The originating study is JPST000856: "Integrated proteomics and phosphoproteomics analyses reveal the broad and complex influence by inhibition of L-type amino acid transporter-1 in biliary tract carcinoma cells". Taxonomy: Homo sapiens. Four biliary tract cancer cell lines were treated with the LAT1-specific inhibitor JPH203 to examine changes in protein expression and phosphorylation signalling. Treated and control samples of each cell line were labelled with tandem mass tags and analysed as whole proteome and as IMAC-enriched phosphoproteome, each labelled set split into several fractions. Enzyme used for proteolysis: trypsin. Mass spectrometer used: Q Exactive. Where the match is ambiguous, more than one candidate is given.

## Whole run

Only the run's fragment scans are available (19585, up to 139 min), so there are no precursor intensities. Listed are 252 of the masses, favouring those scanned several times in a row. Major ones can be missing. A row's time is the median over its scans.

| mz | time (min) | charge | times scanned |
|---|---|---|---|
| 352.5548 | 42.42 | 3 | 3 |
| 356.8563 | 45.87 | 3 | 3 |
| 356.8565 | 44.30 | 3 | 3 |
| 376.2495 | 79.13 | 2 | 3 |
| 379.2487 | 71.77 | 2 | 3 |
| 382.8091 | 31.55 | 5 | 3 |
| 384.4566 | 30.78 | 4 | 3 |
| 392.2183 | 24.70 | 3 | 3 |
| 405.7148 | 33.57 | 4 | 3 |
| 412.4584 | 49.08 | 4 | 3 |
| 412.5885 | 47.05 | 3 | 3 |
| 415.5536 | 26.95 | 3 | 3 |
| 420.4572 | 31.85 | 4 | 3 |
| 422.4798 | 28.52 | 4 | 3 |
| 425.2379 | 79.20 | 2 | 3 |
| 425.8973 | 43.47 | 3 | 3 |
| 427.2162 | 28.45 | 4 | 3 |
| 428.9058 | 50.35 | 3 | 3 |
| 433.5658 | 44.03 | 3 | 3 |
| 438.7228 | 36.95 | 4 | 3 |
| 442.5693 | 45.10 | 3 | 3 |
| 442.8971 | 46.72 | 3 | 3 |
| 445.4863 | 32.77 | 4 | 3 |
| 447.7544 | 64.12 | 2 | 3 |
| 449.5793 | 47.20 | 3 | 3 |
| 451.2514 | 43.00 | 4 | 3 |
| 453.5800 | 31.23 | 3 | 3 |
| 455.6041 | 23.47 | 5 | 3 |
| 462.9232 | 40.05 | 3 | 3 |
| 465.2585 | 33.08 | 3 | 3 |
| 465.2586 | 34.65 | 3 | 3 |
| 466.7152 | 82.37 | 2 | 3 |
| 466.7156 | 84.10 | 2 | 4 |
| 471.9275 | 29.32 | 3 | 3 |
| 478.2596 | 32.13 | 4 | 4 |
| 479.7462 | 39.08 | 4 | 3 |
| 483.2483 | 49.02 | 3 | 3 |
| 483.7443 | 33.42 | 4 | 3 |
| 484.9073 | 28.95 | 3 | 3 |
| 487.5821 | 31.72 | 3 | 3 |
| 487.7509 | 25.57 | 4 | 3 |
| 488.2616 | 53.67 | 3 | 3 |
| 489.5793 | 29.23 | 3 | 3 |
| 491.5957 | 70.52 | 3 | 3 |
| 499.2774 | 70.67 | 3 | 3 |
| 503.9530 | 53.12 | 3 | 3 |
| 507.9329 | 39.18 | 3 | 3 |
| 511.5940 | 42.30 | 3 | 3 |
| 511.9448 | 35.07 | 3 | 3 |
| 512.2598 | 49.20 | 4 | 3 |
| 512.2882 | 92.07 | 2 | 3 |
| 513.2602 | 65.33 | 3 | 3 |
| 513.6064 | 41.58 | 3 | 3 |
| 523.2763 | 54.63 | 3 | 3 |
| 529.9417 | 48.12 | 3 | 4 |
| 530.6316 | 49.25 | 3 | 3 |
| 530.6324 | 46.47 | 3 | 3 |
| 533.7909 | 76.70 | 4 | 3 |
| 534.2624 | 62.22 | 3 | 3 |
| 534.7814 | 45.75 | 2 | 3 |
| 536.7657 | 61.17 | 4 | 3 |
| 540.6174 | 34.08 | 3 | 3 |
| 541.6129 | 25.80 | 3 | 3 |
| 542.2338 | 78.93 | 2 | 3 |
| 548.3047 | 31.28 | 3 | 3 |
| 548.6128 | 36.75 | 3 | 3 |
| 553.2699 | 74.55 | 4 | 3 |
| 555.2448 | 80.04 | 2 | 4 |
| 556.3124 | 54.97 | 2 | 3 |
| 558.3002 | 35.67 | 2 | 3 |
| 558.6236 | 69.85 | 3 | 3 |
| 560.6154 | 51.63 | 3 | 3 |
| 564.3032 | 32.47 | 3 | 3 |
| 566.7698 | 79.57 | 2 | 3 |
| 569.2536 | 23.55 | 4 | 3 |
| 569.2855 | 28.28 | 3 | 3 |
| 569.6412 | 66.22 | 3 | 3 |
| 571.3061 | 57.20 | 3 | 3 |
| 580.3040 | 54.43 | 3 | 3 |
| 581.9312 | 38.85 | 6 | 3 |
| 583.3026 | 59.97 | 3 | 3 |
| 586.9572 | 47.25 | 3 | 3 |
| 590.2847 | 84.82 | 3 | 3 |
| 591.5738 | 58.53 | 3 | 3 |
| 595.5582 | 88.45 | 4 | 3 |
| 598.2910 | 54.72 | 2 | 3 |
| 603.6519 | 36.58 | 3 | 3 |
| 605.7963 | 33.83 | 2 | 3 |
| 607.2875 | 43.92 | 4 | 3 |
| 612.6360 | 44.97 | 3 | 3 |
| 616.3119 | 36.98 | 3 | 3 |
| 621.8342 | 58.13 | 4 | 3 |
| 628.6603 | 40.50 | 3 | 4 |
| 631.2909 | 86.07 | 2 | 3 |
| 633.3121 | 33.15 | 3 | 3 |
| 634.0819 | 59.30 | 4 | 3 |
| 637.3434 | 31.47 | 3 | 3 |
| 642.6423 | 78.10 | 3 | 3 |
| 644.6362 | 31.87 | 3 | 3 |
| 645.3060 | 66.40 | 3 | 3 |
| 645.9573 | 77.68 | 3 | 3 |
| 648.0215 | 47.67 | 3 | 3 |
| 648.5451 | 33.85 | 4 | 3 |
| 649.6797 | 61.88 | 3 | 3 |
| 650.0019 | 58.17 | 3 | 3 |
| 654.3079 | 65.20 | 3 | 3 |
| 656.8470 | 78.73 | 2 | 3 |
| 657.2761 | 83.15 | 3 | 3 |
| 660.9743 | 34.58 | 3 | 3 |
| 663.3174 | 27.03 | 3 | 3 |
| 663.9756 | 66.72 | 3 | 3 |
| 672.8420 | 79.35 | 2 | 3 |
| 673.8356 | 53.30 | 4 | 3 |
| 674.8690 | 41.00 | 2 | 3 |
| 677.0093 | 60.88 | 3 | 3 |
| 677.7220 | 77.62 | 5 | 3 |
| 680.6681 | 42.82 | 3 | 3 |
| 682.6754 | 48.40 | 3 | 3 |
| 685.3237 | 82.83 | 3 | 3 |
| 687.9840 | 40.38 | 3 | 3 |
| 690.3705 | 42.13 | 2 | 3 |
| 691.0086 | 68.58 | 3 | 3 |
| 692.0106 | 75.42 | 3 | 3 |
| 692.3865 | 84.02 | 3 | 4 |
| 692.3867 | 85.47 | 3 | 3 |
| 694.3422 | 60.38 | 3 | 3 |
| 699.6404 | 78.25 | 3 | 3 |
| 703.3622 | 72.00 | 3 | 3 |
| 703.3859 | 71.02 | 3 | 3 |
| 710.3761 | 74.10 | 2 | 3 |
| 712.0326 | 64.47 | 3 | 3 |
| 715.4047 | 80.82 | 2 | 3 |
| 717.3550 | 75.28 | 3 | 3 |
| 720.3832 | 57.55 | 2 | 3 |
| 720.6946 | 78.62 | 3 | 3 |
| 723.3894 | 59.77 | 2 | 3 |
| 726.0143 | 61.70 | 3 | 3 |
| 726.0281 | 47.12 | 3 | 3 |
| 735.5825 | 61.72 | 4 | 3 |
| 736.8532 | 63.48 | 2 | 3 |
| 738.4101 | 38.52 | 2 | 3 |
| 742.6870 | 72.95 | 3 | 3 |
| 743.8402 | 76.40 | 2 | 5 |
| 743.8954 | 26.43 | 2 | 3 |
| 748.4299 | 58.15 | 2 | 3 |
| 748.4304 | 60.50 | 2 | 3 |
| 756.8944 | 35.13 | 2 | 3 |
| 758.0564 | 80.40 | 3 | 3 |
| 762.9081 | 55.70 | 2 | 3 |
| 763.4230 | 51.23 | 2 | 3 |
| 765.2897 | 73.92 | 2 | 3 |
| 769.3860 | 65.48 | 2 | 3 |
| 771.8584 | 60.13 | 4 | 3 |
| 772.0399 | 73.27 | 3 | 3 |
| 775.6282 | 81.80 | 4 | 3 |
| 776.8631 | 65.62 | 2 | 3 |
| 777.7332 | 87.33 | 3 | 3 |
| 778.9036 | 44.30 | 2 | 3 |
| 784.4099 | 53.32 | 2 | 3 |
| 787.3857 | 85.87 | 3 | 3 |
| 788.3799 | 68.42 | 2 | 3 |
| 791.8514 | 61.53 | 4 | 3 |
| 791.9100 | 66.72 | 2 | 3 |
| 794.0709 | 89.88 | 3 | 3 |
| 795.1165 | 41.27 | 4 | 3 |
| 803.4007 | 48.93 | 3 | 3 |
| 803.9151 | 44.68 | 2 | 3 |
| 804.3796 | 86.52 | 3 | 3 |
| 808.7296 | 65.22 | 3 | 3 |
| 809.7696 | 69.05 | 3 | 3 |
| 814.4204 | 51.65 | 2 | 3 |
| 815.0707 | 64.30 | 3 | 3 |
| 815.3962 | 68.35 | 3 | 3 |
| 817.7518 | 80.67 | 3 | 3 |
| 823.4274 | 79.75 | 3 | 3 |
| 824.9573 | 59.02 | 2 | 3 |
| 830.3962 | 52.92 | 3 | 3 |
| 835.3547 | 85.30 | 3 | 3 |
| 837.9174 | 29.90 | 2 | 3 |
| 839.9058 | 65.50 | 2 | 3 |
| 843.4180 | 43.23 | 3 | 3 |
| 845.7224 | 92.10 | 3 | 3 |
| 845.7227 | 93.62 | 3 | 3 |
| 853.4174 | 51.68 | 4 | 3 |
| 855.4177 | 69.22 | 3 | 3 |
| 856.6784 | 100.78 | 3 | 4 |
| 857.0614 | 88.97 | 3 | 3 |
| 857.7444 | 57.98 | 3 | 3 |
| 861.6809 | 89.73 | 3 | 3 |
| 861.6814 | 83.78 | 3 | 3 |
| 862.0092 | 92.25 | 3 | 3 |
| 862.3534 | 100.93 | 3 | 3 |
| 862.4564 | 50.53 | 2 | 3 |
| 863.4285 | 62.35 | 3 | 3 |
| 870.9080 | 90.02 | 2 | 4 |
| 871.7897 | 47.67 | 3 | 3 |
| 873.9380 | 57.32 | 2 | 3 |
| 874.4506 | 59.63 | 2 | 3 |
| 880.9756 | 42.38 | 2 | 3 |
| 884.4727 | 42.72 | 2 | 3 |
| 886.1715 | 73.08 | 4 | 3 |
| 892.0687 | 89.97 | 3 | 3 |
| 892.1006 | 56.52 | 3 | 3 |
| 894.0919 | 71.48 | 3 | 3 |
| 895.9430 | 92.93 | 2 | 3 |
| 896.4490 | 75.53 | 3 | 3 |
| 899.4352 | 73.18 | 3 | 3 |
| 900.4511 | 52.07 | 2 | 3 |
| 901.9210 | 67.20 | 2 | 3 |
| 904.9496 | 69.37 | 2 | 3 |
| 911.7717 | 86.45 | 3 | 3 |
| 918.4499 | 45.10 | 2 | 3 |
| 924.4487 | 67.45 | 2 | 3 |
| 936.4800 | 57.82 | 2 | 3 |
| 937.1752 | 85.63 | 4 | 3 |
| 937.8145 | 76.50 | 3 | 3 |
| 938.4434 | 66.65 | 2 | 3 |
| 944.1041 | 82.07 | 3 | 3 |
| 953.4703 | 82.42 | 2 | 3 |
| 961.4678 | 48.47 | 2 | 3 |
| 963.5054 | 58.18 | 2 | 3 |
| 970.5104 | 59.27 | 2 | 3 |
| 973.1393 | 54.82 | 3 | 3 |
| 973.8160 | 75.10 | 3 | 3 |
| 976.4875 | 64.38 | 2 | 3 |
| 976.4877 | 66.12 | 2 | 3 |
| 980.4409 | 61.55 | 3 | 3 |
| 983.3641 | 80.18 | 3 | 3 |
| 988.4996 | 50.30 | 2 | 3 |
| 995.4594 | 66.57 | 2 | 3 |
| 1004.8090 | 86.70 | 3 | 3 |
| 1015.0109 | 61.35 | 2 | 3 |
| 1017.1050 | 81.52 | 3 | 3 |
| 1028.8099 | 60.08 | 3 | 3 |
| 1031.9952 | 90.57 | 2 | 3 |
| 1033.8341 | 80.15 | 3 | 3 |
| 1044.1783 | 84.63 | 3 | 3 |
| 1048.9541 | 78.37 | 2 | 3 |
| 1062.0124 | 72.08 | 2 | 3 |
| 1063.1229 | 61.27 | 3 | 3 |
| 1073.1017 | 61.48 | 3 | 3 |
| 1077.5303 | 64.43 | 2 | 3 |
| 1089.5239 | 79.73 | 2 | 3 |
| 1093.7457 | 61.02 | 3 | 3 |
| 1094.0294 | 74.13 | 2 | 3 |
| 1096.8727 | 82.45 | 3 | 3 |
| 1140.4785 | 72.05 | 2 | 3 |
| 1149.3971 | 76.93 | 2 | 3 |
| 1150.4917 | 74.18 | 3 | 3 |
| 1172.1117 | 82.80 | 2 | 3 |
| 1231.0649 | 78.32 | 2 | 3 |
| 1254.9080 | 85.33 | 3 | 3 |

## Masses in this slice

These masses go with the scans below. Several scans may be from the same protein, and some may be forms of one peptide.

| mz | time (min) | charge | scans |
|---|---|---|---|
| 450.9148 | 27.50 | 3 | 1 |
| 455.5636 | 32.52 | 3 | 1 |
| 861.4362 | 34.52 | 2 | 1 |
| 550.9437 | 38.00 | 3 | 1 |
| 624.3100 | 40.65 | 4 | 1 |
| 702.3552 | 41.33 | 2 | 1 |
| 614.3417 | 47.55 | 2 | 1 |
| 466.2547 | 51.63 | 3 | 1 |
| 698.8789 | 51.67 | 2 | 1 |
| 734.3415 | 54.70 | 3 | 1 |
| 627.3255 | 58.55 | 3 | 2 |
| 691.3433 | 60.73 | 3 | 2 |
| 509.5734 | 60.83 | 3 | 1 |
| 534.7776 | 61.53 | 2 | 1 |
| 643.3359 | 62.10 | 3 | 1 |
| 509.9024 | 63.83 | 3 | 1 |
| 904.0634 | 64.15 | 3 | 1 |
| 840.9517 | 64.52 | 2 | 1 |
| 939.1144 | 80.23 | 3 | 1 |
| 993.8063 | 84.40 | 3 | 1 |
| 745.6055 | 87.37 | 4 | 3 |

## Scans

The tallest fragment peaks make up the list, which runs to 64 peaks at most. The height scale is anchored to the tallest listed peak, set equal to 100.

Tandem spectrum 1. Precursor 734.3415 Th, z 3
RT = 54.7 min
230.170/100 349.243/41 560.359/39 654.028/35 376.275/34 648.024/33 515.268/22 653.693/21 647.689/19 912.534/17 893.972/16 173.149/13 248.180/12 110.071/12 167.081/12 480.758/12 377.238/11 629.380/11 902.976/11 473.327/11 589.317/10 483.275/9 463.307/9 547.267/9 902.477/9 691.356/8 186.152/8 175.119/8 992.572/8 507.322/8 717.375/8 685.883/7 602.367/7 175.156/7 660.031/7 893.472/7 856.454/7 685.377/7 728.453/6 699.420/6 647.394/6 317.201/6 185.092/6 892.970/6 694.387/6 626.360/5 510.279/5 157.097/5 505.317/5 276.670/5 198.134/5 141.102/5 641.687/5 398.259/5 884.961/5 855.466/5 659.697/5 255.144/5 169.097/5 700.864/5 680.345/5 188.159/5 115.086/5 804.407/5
Peak identities: y1 = 376.275, y2 = 463.307, y3 = 560.359, b1 = 377.238, y4-98 = 629.380, y5-98 = 728.453, y7-98 = 912.534, b3-64 = 589.317, b4-64 = 717.375, b5-64 = 804.407, b7-98(2+) = 547.267, a1 = 349.243, tag ion = 230.170
Hits: {"(tmt)-FM(ox)EQSRS(ph)PSVS(ph)PSK(tmt)": "60%", "(tmt)-FM(ox)EQS(ph)RSPSVS(ph)PSK(tmt)": "15%", "(tmt)-FM(ox)EQSRS(ph)PS(ph)VSPSK(tmt)": "15%"}
Positional isomers that this scan does not fully resolve.
Protein: Syndetin (VPS50, Q96JG6)

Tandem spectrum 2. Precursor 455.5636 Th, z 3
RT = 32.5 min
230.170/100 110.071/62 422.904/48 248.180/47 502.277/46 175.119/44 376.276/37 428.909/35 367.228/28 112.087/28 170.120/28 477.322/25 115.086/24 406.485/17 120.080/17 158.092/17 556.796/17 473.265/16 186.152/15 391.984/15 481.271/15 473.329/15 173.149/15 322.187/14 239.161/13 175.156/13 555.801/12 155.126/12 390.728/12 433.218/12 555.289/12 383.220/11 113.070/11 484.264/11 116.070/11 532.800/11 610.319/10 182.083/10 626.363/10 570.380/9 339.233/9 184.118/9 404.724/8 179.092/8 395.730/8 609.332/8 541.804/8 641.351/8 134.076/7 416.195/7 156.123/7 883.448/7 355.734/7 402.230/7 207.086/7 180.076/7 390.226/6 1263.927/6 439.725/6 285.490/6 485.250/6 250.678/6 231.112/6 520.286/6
Peak identities: y1 = 175.119, y2 = 322.187, b1 = 367.228, b1(2+) = 184.118, b2 = 481.271, b3 = 609.332, b4(2+) = 383.220, y1-17 = 158.092, y4-98 = 502.277, b6-98(2+) = 473.265, a1 = 339.233, parent-98(3+) = 422.904, imm. H = 110.071, imm. R-17 = 112.087, imm. F = 120.080, tag ion = 230.170
Hits: {"(tmt)-HNQRPT(ph)FR": "99%"}
Protein: Filamin-A (FLNA, P21333)

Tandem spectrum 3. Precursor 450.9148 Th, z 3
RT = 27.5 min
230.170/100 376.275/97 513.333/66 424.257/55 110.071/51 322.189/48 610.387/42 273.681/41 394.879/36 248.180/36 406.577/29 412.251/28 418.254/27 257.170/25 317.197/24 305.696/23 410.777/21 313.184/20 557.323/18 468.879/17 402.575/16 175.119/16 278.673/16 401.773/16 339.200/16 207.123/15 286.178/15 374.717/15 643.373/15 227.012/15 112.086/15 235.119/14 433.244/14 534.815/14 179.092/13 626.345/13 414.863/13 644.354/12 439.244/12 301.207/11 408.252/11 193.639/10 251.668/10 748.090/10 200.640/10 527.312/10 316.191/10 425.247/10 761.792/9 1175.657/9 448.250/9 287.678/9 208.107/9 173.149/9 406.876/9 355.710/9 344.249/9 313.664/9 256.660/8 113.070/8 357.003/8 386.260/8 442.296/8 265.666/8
Peak identities: y1 = 376.275, y2 = 513.333, y2(2+) = 257.170, y3 = 610.387, y3(2+) = 305.696, b1(2+) = 193.639, b3(2+) = 287.678, b3-17 = 557.323, b3-18(2+) = 278.673, b4-98 = 643.373, b4-98(2+) = 322.189, b6-98(2+) = 439.244, parent-98(3+) = 418.254, imm. H = 110.071, imm. R-17 = 112.086, tag ion = 230.170
Hits: {"(tmt)-RTSS(ph)PHK(tmt)": "85%", "(tmt)-RTS(ph)SPHK(tmt)": "10%", "(tmt)-RT(ph)SSPHK(tmt)": "5%"}
Positional isomers that this scan does not fully resolve.
Protein: Poly(A) polymerase alpha (PAPOLA, P51003)

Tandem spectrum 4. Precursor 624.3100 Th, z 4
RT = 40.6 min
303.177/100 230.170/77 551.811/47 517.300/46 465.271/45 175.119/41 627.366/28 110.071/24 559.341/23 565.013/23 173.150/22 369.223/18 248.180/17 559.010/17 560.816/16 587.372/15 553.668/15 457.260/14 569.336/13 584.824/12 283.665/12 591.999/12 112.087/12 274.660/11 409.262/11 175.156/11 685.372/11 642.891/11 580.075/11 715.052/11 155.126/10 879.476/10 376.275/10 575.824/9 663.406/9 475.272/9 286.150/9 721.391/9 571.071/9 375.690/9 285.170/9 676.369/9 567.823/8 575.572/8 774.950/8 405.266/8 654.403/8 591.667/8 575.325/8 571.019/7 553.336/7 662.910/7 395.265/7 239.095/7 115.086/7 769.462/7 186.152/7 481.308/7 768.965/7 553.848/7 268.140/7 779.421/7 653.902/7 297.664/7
Peak identities: y1 = 175.119, y2 = 303.177, y6(2+) = 465.271, b3(2+) = 409.262, b5(2+) = 517.300, y2-17 = 286.150, b6-98(2+) = 551.811, PGK(tmt)D internal = 627.366, imm. R-17 = 112.087, tag ion = 230.170
Hits: {"(tmt)-TK(tmt)ETDS(ph)PST(ph)PGK(tmt)DQR": "65%", "(tmt)-TK(tmt)ETDS(ph)PS(ph)TPGK(tmt)DQR": "15%", "(tmt)-TK(tmt)ETDSPS(ph)T(ph)PGK(tmt)DQR": "10%"}
Positional isomers that this scan does not fully resolve.
Protein: Retinoic acid-induced protein 1 (RAI1, Q7Z5J4)

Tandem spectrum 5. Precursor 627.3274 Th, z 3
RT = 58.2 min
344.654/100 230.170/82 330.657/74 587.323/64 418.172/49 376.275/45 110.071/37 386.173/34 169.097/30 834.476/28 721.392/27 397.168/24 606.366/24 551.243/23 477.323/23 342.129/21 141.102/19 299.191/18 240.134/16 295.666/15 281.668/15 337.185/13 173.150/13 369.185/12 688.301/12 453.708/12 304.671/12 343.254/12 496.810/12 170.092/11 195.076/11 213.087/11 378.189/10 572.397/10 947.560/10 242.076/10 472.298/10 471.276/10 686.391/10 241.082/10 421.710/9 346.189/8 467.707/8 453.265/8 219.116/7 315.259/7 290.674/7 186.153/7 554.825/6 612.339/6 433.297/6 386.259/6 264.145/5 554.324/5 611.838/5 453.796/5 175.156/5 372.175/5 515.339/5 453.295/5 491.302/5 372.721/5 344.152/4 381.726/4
Peak identities: y1 = 376.275, y2 = 477.323, b1 = 397.168, b3 = 551.243, b4 = 688.301, b4(2+) = 344.654, b5(2+) = 418.172, b6(2+) = 467.707, b3-98 = 453.265, b4-98(2+) = 295.666, b5-98(2+) = 369.185, imm. H = 110.071, tag ion = 230.170
Hits: {"(tmt)-S(ph)PGHM(ox)VILDQTK(tmt)": "99%"}
Protein: SAFB-like transcription modulator (SLTM, Q9NWH9)

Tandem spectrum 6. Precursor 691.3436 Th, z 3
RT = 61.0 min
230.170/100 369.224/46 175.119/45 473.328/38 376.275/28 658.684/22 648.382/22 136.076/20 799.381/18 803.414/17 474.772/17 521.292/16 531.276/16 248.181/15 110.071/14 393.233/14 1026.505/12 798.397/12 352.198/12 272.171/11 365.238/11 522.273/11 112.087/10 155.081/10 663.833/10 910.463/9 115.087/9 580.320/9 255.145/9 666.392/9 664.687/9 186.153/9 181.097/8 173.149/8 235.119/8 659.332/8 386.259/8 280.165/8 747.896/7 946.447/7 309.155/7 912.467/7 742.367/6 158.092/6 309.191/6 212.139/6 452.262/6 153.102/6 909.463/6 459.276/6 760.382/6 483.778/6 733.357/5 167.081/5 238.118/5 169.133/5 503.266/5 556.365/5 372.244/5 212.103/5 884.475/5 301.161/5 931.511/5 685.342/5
Peak identities: y1 = 175.119, y2 = 272.171, y3 = 369.224, y6 = 666.392, b1 = 393.233, b2 = 522.273, b3 = 685.342, b4 = 742.367, b5 = 799.381, b6 = 912.467, b7 = 1026.505, y1-17 = 158.092, y2-17 = 255.145, y3-17 = 352.198, y4-18 = 452.262, y6-18 = 648.382, y9-98(2+) = 474.772, b13-98(2+) = 803.414, a1 = 365.238, a6 = 884.475, parent-98(3+) = 658.684, imm. R-17 = 112.087, imm. Y = 136.076, tag ion = 230.170
Hits: {"(tmt)-YQ(deam)YGGLNS(ph)GRPVTPPR": "75%", "(tmt)-YQYGGLN(deam)S(ph)GRPVTPPR": "10%", "other": "15%"}
Protein: Serine/threonine-protein phosphatase PP1-beta catalytic subunit (PPP1CB, P62140)

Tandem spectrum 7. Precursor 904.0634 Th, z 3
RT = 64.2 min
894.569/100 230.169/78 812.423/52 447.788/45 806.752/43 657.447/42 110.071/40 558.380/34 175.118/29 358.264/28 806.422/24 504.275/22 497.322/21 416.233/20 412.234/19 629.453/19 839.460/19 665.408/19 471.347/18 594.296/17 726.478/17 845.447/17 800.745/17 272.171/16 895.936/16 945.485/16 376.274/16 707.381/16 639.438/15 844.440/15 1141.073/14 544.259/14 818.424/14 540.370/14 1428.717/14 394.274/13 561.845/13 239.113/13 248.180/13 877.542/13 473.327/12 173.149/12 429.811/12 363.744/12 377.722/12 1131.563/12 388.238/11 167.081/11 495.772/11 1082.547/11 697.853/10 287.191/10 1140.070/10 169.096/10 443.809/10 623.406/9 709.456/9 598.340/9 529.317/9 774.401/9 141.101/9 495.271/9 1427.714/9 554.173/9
Peak identities: y1 = 175.118, y5 = 594.296, y6 = 707.381, y7 = 844.440, y8 = 945.485, y9 = 1082.547, y12 = 1427.714, b1 = 287.191, b2 = 416.233, b3 = 529.317, b4-98 = 598.340, b5-98(2+) = 377.722, a2 = 388.238, imm. H = 110.071, tag ion = 230.169, y12 isotope = 1428.717
Hits: {"(tmt)-GELS(ph)RS(ph)PS(ph)PFTHTHLAQGYR": "90%", "(tmt)-GELS(ph)RS(ph)PSPFT(ph)HTHLAQGYR": "5%"}
Positional isomers that this scan does not fully resolve.
Protein: Breast cancer type 1 susceptibility protein (BRCA1, P38398)

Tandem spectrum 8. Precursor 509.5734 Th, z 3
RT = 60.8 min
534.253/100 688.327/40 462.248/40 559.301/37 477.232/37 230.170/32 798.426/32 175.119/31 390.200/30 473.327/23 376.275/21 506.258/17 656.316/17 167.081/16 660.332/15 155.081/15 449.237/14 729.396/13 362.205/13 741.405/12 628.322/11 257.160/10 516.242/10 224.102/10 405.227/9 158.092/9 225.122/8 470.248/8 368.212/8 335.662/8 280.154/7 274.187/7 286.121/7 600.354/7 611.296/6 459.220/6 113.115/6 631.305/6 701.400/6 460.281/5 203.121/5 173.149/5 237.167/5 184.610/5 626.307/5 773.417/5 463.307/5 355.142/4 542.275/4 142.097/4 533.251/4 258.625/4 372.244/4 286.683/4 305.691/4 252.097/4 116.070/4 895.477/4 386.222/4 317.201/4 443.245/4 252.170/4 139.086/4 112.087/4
Peak identities: y1 = 175.119, y2 = 274.187, y3 = 405.227, y4 = 462.248, y5 = 559.301, y5(2+) = 280.154, b1 = 390.200, b2 = 477.232, b3 = 534.253, b4 = 631.305, b5 = 688.327, y1-17 = 158.092, y2-17 = 257.160, y5-17 = 542.275, y6-98 = 628.322, y6-17(2+) = 355.142, y7-98 = 741.405, y8-98 = 798.426, y9-98 = 895.477, b2-18 = 459.220, b3-18 = 516.242, a1 = 362.205, a2 = 449.237, a3 = 506.258, a5 = 660.332, GP internal = 155.081, PGM internal = 286.121, imm. R-17 = 112.087, tag ion = 230.170
Hits: {"(tmt)-C(cam)SGPGLS(ph)PGMVR": "99%"}
Protein: Filamin-A (FLNA, P21333)

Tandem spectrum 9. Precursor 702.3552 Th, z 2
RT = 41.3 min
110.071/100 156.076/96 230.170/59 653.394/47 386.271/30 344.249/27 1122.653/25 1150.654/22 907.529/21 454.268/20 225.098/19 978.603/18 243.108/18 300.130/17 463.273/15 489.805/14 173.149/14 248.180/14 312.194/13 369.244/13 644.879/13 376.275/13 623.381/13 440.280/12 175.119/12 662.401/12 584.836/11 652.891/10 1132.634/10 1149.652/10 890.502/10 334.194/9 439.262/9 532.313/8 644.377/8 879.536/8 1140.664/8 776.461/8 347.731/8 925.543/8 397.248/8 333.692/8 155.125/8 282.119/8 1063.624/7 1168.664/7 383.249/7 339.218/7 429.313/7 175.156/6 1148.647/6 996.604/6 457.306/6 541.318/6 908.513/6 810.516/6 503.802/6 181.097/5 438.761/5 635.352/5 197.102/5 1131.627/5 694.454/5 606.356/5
Peak identities: y1 = 156.076, y2 = 243.108, y3 = 300.130, b1 = 386.271, b2 = 457.306, y2-18 = 225.098, y3-18 = 282.119, b2-17 = 440.280, b4-98 = 623.381, b6-98(2+) = 397.248, b7-98 = 907.529, b7-98(2+) = 454.268, b8-98(2+) = 503.802, b9-98 = 1063.624, b9-98(2+) = 532.313, b10-98 = 1150.654, a2 = 429.313, imm. H = 110.071, tag ion = 230.170
Hits: {"(tmt)-RAPS(ph)VANVGSH": "99%"}
Protein: Filamin-A (FLNA, P21333)

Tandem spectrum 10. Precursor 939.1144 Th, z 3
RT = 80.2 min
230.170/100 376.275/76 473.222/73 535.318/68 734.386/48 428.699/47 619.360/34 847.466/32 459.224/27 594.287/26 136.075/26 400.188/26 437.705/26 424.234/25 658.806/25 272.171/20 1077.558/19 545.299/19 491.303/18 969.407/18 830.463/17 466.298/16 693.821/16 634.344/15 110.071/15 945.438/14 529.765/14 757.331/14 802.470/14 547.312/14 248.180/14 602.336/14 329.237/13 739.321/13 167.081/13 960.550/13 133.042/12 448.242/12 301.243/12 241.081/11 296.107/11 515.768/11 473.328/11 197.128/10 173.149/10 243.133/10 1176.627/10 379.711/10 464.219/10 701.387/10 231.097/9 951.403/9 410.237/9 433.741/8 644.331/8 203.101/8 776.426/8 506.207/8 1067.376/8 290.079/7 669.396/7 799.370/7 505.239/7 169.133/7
Peak identities: y1 = 376.275, y2 = 491.303, y3 = 619.360, y4 = 734.386, y5 = 847.466, y5(2+) = 424.234, y7 = 1077.558, y8 = 1176.627, b1 = 329.237, b2 = 466.298, b6(2+) = 437.705, b7 = 945.438, b7(2+) = 473.222, b8(2+) = 529.765, b9(2+) = 594.287, b10(2+) = 658.806, y3-17 = 602.336, b3-98 = 535.318, b5-18 = 799.370, b5-18(2+) = 400.188, b6-98 = 776.426, b6-18(2+) = 428.699, b7-18(2+) = 464.219, b8-98 = 960.550, b9-98(2+) = 545.299, a1 = 301.243, TE-28 internal = 203.101, TE internal = 231.097, LE internal = 243.133, EC(cam) internal = 290.079, imm. H = 110.071, imm. C(cam) = 133.042, imm. Y = 136.075, tag ion = 230.170
Hits: {"(tmt)-VHS(ph)PSGALEEC(cam)YVTEIDQDK(tmt)": "95%"}
Protein: Filamin-A (FLNA, P21333)

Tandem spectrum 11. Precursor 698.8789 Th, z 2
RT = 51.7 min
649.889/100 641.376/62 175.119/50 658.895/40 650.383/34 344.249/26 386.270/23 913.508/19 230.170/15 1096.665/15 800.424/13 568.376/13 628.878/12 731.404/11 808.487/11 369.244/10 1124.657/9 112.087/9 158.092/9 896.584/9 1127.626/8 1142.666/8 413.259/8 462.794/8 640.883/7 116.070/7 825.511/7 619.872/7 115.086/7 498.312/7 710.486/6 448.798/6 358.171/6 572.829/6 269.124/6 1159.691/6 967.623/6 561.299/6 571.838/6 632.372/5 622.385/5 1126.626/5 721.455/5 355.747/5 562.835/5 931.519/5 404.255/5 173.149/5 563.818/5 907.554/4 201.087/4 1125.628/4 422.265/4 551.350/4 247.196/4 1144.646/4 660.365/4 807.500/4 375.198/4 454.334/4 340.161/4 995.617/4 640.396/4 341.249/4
Peak identities: y1 = 175.119, y3 = 375.198, y5 = 561.299, y6 = 660.365, y7 = 731.404, b1 = 386.270, y1-17 = 158.092, y3-17 = 358.171, y8-98 = 800.424, y9-98 = 913.508, b3-98 = 568.376, b6-98 = 825.511, b6-98(2+) = 413.259, b7-98(2+) = 462.794, b8-98 = 995.617, b8-98(2+) = 498.312, b9-98 = 1124.657, b9-98(2+) = 562.835, parent-98(2+) = 649.889, AE internal = 201.087, imm. R-17 = 112.087, tag ion = 230.170
Hits: {"(tmt)-RIS(ph)AVSVAER": "99%"}
Protein: ATP-dependent RNA helicase A (DHX9, Q08211)

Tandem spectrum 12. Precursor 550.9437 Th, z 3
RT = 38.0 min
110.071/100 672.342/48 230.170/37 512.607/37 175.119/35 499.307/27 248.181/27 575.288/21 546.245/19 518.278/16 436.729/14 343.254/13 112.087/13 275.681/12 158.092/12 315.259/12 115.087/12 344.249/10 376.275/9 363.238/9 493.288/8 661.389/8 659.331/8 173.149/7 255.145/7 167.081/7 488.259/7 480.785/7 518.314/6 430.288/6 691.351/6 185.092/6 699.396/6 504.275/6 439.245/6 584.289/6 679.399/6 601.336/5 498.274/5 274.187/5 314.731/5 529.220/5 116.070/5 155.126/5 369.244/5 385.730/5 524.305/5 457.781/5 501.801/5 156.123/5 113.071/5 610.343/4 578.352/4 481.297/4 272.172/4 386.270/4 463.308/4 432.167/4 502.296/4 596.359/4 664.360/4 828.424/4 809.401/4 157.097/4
Peak identities: y1 = 175.119, y4 = 546.245, y5 = 659.331, y7(2+) = 436.729, b1 = 386.270, y1-17 = 158.092, y3-17 = 432.167, y4-17 = 529.220, y10-98(2+) = 584.289, parent-98(3+) = 518.278, imm. R-17 = 112.087, tag ion = 230.170
Hits: {"(tmt)-RPS(ph)EGRLPNC(cam)R": "99%"}
Protein: Retinoic acid-induced protein 1 (RAI1, Q7Z5J4)

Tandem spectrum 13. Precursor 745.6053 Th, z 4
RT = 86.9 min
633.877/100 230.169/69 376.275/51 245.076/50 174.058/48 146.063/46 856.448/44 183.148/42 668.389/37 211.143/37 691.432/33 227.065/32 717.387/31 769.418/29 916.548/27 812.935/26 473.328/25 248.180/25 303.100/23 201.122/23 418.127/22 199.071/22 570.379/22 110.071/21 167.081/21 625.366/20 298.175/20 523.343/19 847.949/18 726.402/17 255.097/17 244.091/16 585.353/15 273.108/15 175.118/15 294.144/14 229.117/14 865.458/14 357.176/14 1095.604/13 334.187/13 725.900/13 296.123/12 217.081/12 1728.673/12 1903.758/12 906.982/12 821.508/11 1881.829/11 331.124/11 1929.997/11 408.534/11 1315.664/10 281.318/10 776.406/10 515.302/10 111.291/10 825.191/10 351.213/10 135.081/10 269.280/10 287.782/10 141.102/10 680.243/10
Peak identities: y1 = 376.275, y2 = 523.343, y4 = 691.432, y6 = 916.548, y8(2+) = 585.353, y9(2+) = 633.877, b1 = 174.058, b2 = 303.100, b3 = 418.127, y9-17(2+) = 625.366, y10-98(2+) = 668.389, y11-98(2+) = 725.900, y12-98(2+) = 769.418, y13-98(2+) = 812.935, y14-98(2+) = 856.448, a1 = 146.063, PL-28 internal = 183.148, DL-28 internal = 201.122, PL internal = 211.143, ED-28 internal = 217.081, ED-18 internal = 227.065, DL internal = 229.117, DQ internal = 244.091, ED internal = 245.076, SPL internal = 298.175, DQS internal = 331.124, PPR internal = 351.213, LDQ internal = 357.176, tag ion = 230.169, y11-98(2+) isotope = 726.402
Hits: {"(ac)-MEDLDQSPLVSSSDS(ph)PPRPQPAFK(tmt)": "99%"}
Protein: Reticulon-4 (RTN4, Q9NQC3)

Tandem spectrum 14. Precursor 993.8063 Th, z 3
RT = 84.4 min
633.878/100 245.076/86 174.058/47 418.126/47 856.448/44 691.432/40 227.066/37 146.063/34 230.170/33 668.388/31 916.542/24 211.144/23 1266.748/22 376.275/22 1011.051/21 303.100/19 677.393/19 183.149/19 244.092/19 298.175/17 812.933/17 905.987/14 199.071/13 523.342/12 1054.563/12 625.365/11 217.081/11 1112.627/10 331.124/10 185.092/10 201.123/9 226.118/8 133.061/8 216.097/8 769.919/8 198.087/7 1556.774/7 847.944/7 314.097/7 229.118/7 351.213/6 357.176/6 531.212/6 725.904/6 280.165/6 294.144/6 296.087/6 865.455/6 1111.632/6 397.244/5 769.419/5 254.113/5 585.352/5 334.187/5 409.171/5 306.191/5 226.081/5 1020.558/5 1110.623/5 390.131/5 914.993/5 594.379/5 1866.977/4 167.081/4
Same neutral mass as scan 13, at another charge, but 2 min earlier. Recurring here: scan 13's b2, b3, y1, y2, y4, y6, y8(2+) and y9(2+).
Peak identities: y1 = 376.275, y2 = 523.342, y3 = 594.379, y4 = 691.432, y6 = 916.542, y8(2+) = 585.352, y9 = 1266.748, y9(2+) = 633.878, b1 = 174.058, b2 = 303.100, b3 = 418.126, b4 = 531.212, y9-17(2+) = 625.365, y10-98(2+) = 668.388, y11-98(2+) = 725.904, y12-98(2+) = 769.419, y13-98(2+) = 812.933, y14-98(2+) = 856.448, y15-98(2+) = 905.987, y17-98(2+) = 1011.051, y18-98(2+) = 1054.563, a1 = 146.063, a3 = 390.131, SP-18 internal = 167.081, PL-28 internal = 183.149, SP internal = 185.092, QS-18 internal = 198.087, DL-28 internal = 201.123, PL internal = 211.144, QS internal = 216.097, ED-28 internal = 217.081, PQ internal = 226.118, ED-18 internal = 227.066, DL internal = 229.118, DQ internal = 244.092, ED internal = 245.076, SPL-18 internal = 280.165, SPL internal = 298.175, DQS internal = 331.124, PPR internal = 351.213, LDQ internal = 357.176, SPLV internal = 397.244, tag ion = 230.170, y12-98(2+) isotope = 769.919
Hits: {"(ac)-MEDLDQSPLVSSSDS(ph)PPRPQPAFK(tmt)": "90%", "(ac)-MEDLDQSPLVSSS(ph)DSPPRPQPAFK(tmt)": "5%"}
Positional isomers that this scan does not fully resolve.
Protein: Reticulon-4 (RTN4, Q9NQC3)

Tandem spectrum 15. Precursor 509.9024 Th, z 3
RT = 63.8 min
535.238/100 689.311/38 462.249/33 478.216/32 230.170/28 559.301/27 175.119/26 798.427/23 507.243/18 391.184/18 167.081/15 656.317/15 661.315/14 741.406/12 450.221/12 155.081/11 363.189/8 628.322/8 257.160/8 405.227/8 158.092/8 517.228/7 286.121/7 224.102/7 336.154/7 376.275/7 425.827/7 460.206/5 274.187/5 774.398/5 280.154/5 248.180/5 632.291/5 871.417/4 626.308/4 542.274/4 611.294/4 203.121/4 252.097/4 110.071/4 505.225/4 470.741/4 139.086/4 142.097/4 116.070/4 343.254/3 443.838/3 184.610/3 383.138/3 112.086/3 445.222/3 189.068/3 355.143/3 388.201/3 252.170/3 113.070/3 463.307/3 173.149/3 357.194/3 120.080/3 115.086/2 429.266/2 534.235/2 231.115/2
Peak identities: y1 = 175.119, y2 = 274.187, y3 = 405.227, y4 = 462.249, y5 = 559.301, y5(2+) = 280.154, y1-17 = 158.092, y2-17 = 257.160, y3-17 = 388.201, y4-17 = 445.222, y5-17 = 542.274, y6-98 = 628.322, y6-17(2+) = 355.143, y7-98 = 741.406, y8-98 = 798.427, y10-17(2+) = 517.228, PGM internal = 286.121, imm. R-17 = 112.086, tag ion = 230.170
Hits: {"(tmt)-C(cam)SGPGLS(ph)PGMVR picked at isotope +1": "80%", "other": "20%"}
Protein: Filamin-A (FLNA, P21333), if the peptide is right

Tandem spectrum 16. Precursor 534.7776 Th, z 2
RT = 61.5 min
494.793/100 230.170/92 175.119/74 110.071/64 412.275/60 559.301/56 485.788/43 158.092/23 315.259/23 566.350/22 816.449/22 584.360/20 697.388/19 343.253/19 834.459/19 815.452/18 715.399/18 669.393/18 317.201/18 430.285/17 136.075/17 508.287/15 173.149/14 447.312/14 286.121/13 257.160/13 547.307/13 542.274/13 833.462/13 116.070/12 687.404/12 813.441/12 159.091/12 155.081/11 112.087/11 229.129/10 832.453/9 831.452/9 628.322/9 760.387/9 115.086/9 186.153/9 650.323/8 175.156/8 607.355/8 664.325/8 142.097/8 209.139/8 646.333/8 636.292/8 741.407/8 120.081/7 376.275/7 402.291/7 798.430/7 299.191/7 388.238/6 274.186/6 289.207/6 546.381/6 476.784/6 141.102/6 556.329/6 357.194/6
Compared with scan 8, this peptide measures about 458.16 Da lighter. The peaks in common include that scan's y1, y2 and y5.
Peak identities: y1 = 175.119, y2 = 274.186, y5 = 559.301, b1 = 343.253, b4 = 664.325, y1-17 = 158.092, y2-17 = 257.160, y5-17 = 542.274, y6-98 = 628.322, b2-98 = 412.275, b4-98 = 566.350, b5-98 = 697.388, a1 = 315.259, parent-98(2+) = 485.788, PGM internal = 286.121, imm. R-17 = 112.087, tag ion = 230.170
Hits: {"(tmt)-LS(ph)PGMVR": "99%"}
Protein: Filamin-A (FLNA, P21333)

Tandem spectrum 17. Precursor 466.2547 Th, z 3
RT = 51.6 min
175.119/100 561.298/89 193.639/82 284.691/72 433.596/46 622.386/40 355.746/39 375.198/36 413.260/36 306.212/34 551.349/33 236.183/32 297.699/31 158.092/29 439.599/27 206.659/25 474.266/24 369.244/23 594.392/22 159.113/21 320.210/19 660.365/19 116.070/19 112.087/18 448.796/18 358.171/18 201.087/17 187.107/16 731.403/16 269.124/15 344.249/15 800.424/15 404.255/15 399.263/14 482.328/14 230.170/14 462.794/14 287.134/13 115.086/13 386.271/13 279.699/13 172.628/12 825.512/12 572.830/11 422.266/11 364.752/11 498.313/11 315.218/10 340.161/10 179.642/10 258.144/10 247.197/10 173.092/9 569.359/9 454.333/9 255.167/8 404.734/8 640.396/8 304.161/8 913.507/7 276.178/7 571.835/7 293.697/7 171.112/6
Same neutral mass as scan 11, in a different charge state and at about the same time. Shared peaks include that scan's b1, y1, y3, y5, y6 and y7.
Peak identities: y1 = 175.119, y2 = 304.161, y3 = 375.198, y4 = 474.266, y5 = 561.298, y6 = 660.365, y7 = 731.403, b1 = 386.271, b1(2+) = 193.639, y1-17 = 158.092, y2-17 = 287.134, y3-17 = 358.171, y8-98 = 800.424, y9-98 = 913.507, b2-17 = 482.328, b3-98(2+) = 284.691, b4-98(2+) = 320.210, b6-98 = 825.512, b6-98(2+) = 413.260, b7-98(2+) = 462.794, b8-98(2+) = 498.313, parent-98(3+) = 433.596, VS-28 internal = 159.113, AV internal = 171.112, AE-28 internal = 173.092, VS internal = 187.107, AE internal = 201.087, AVS internal = 258.144, imm. R-17 = 112.087, tag ion = 230.170
Hits: {"(tmt)-RIS(ph)AVSVAER": "99%"}
Protein: ATP-dependent RNA helicase A (DHX9, Q08211)

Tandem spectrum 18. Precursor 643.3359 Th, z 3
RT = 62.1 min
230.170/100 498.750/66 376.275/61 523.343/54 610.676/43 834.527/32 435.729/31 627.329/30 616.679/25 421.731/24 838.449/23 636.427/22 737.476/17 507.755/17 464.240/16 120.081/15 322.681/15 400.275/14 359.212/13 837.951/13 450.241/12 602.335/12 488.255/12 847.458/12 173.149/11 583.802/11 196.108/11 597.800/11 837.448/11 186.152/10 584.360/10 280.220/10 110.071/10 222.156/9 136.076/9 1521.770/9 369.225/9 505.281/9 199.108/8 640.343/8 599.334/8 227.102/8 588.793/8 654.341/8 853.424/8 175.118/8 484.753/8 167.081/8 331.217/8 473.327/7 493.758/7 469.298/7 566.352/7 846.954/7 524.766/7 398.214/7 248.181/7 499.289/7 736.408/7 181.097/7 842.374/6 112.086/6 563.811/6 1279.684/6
Peak identities: y1 = 376.275, y2 = 523.343, y3 = 636.427, y4 = 737.476, y5 = 834.527, b1 = 359.212, b2 = 488.255, b3(2+) = 322.681, b5(2+) = 435.729, b6(2+) = 464.240, y11-98(2+) = 736.408, b3-17 = 627.329, b5-17 = 853.424, b7-98(2+) = 498.750, b9-98(2+) = 597.800, b10-98(2+) = 654.341, a1 = 331.217, parent-98(3+) = 610.676, PT-18 internal = 181.097, PT internal = 199.108, PE internal = 227.102, imm. R-17 = 112.086, imm. F = 120.081, tag ion = 230.170
Hits: {"(tmt)-EERPEGS(ph)PTLFK(tmt)": "99%"}
Protein: Retinoic acid-induced protein 1 (RAI1, Q7Z5J4)

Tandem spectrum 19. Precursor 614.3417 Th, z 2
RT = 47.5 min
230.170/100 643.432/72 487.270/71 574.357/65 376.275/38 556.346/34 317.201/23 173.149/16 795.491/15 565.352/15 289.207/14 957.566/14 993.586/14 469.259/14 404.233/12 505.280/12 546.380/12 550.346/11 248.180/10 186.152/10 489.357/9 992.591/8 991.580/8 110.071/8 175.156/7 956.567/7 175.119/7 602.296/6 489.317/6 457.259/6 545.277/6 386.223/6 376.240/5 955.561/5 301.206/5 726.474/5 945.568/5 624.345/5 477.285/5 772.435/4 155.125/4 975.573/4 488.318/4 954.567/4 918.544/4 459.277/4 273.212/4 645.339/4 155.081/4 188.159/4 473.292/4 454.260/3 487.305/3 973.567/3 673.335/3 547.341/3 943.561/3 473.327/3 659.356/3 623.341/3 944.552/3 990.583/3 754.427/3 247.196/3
Peak identities: y1 = 376.275, y2 = 489.357, y3 = 546.380, y4 = 643.432, b1 = 317.201, b2 = 404.233, y5-98 = 726.474, b2-18 = 386.223, b3-98 = 487.270, b6-98 = 754.427, a1 = 289.207, a2 = 376.240, parent-98(2+) = 565.352, tag ion = 230.170
Hits: {"(tmt)-SST(ph)PGLK(tmt)": "99%"}
Protein: Transducin-like enhancer protein 3 (TLE3, Q04726)

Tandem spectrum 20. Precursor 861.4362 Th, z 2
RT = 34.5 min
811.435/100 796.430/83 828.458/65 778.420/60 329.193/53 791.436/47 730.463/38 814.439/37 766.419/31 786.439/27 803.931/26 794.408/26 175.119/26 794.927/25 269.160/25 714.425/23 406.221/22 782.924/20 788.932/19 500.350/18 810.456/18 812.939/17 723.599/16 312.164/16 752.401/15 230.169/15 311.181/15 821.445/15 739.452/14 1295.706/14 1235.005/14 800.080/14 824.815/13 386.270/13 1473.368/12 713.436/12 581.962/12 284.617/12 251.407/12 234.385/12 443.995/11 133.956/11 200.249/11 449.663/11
Peak identities: y1 = 175.119, y3 = 329.193, b1 = 386.270, b4 = 713.436, b5 = 828.458, y3-18 = 311.181, y3-17 = 312.164, y8-98 = 796.430, b5-18 = 810.456, b5-17 = 811.435, b10-98 = 1295.706, tag ion = 230.169
Hits: {"(tmt)-RRGNDPLTSS(ph)PGR": "85%", "other": "15%"}
Protein: DNA replication licensing factor MCM2 (MCM2, P49736)

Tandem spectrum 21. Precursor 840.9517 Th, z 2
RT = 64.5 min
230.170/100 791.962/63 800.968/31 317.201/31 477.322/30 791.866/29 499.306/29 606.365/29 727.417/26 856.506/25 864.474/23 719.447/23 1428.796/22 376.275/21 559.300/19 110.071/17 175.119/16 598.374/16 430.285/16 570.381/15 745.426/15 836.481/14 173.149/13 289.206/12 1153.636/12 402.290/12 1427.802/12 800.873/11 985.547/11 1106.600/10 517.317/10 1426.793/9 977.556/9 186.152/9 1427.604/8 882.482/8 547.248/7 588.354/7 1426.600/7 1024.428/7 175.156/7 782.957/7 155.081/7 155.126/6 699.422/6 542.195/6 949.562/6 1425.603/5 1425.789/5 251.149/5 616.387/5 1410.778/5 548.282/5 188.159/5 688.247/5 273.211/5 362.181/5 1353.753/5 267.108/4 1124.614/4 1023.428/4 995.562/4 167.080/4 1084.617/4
Peak identities: y1 = 376.275, y2 = 477.322, y3 = 606.365, y4 = 719.447, y5 = 856.506, y6 = 985.547, y7 = 1084.617, b1 = 317.201, b2 = 430.285, y3-18 = 588.354, y8-98 = 1153.636, b3-98 = 499.306, b4-98 = 598.374, b5-98 = 727.417, b6-98 = 864.474, b7-98 = 977.556, b8-98 = 1106.600, a1 = 289.206, a2 = 402.290, parent-98(2+) = 791.962, HL internal = 251.149, EH internal = 267.108, imm. H = 110.071, tag ion = 230.170
Hits: {"(tmt)-SLS(ph)VEHLETK(tmt)": "99%"}
Protein: Tyrosine-protein phosphatase non-receptor type 3 (PTPN3, P26045)

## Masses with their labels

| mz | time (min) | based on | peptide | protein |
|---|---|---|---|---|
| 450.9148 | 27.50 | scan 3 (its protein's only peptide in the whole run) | (tmt)-RTSS(ph)PHK(tmt) (site uncertain) | PAPOLA (rests on one peptide) |
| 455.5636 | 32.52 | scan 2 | (tmt)-HNQRPT(ph)FR | FLNA |
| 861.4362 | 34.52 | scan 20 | (tmt)-RRGNDPLTSS(ph)PGR | MCM2 |
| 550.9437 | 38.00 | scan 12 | (tmt)-RPS(ph)EGRLPNC(cam)R | RAI1 |
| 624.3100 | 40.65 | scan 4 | (tmt)-TK(tmt)ETDS(ph)PST(ph)PGK(tmt)DQR (site uncertain) | RAI1 |
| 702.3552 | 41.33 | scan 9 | (tmt)-RAPS(ph)VANVGSH | FLNA |
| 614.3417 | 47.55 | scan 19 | (tmt)-SST(ph)PGLK(tmt) | TLE3 |
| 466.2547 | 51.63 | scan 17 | (tmt)-RIS(ph)AVSVAER | DHX9 |
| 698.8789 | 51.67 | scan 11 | (tmt)-RIS(ph)AVSVAER | DHX9 |
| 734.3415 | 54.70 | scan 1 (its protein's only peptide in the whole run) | (tmt)-FM(ox)EQSRS(ph)PSVS(ph)PSK(tmt) (site uncertain) | VPS50 (rests on one peptide) |
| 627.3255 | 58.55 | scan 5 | (tmt)-S(ph)PGHM(ox)VILDQTK(tmt) | SLTM |
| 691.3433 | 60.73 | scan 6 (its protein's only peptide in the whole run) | (tmt)-YQ(deam)YGGLNS(ph)GRPVTPPR (uncertain) | PPP1CB (rests on one peptide) |
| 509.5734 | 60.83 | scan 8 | (tmt)-C(cam)SGPGLS(ph)PGMVR | FLNA |
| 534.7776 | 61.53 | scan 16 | (tmt)-LS(ph)PGMVR | FLNA |
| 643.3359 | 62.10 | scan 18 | (tmt)-EERPEGS(ph)PTLFK(tmt) | RAI1 |
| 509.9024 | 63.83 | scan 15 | (tmt)-C(cam)SGPGLS(ph)PGMVR picked at isotope +1 (uncertain) | FLNA, if the peptide is right |
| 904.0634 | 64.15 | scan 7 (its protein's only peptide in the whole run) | (tmt)-GELS(ph)RS(ph)PS(ph)PFTHTHLAQGYR (site uncertain) | BRCA1 (rests on one peptide) |
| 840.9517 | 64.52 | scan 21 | (tmt)-SLS(ph)VEHLETK(tmt) | PTPN3 |
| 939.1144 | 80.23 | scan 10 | (tmt)-VHS(ph)PSGALEEC(cam)YVTEIDQDK(tmt) | FLNA |
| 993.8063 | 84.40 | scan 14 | (ac)-MEDLDQSPLVSSSDS(ph)PPRPQPAFK(tmt) (site uncertain) | RTN4 |
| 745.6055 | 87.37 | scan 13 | (ac)-MEDLDQSPLVSSSDS(ph)PPRPQPAFK(tmt) | RTN4 |

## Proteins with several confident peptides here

- Scans 2, 8, 9, 10 and 16: 5 peptides of Filamin-A (FLNA, P21333). These scans cover residues 93-100, 1453-1464, 2149-2159 and 2368-2387 of its 2647 residues. Scan 15 may belong here too.
- Scans 4, 12 and 18: 3 peptides of Retinoic acid-induced protein 1 (RAI1, Q7Z5J4). These scans cover residues 1128-1142, 1162-1172 and 1260-1271 of its 1906 residues.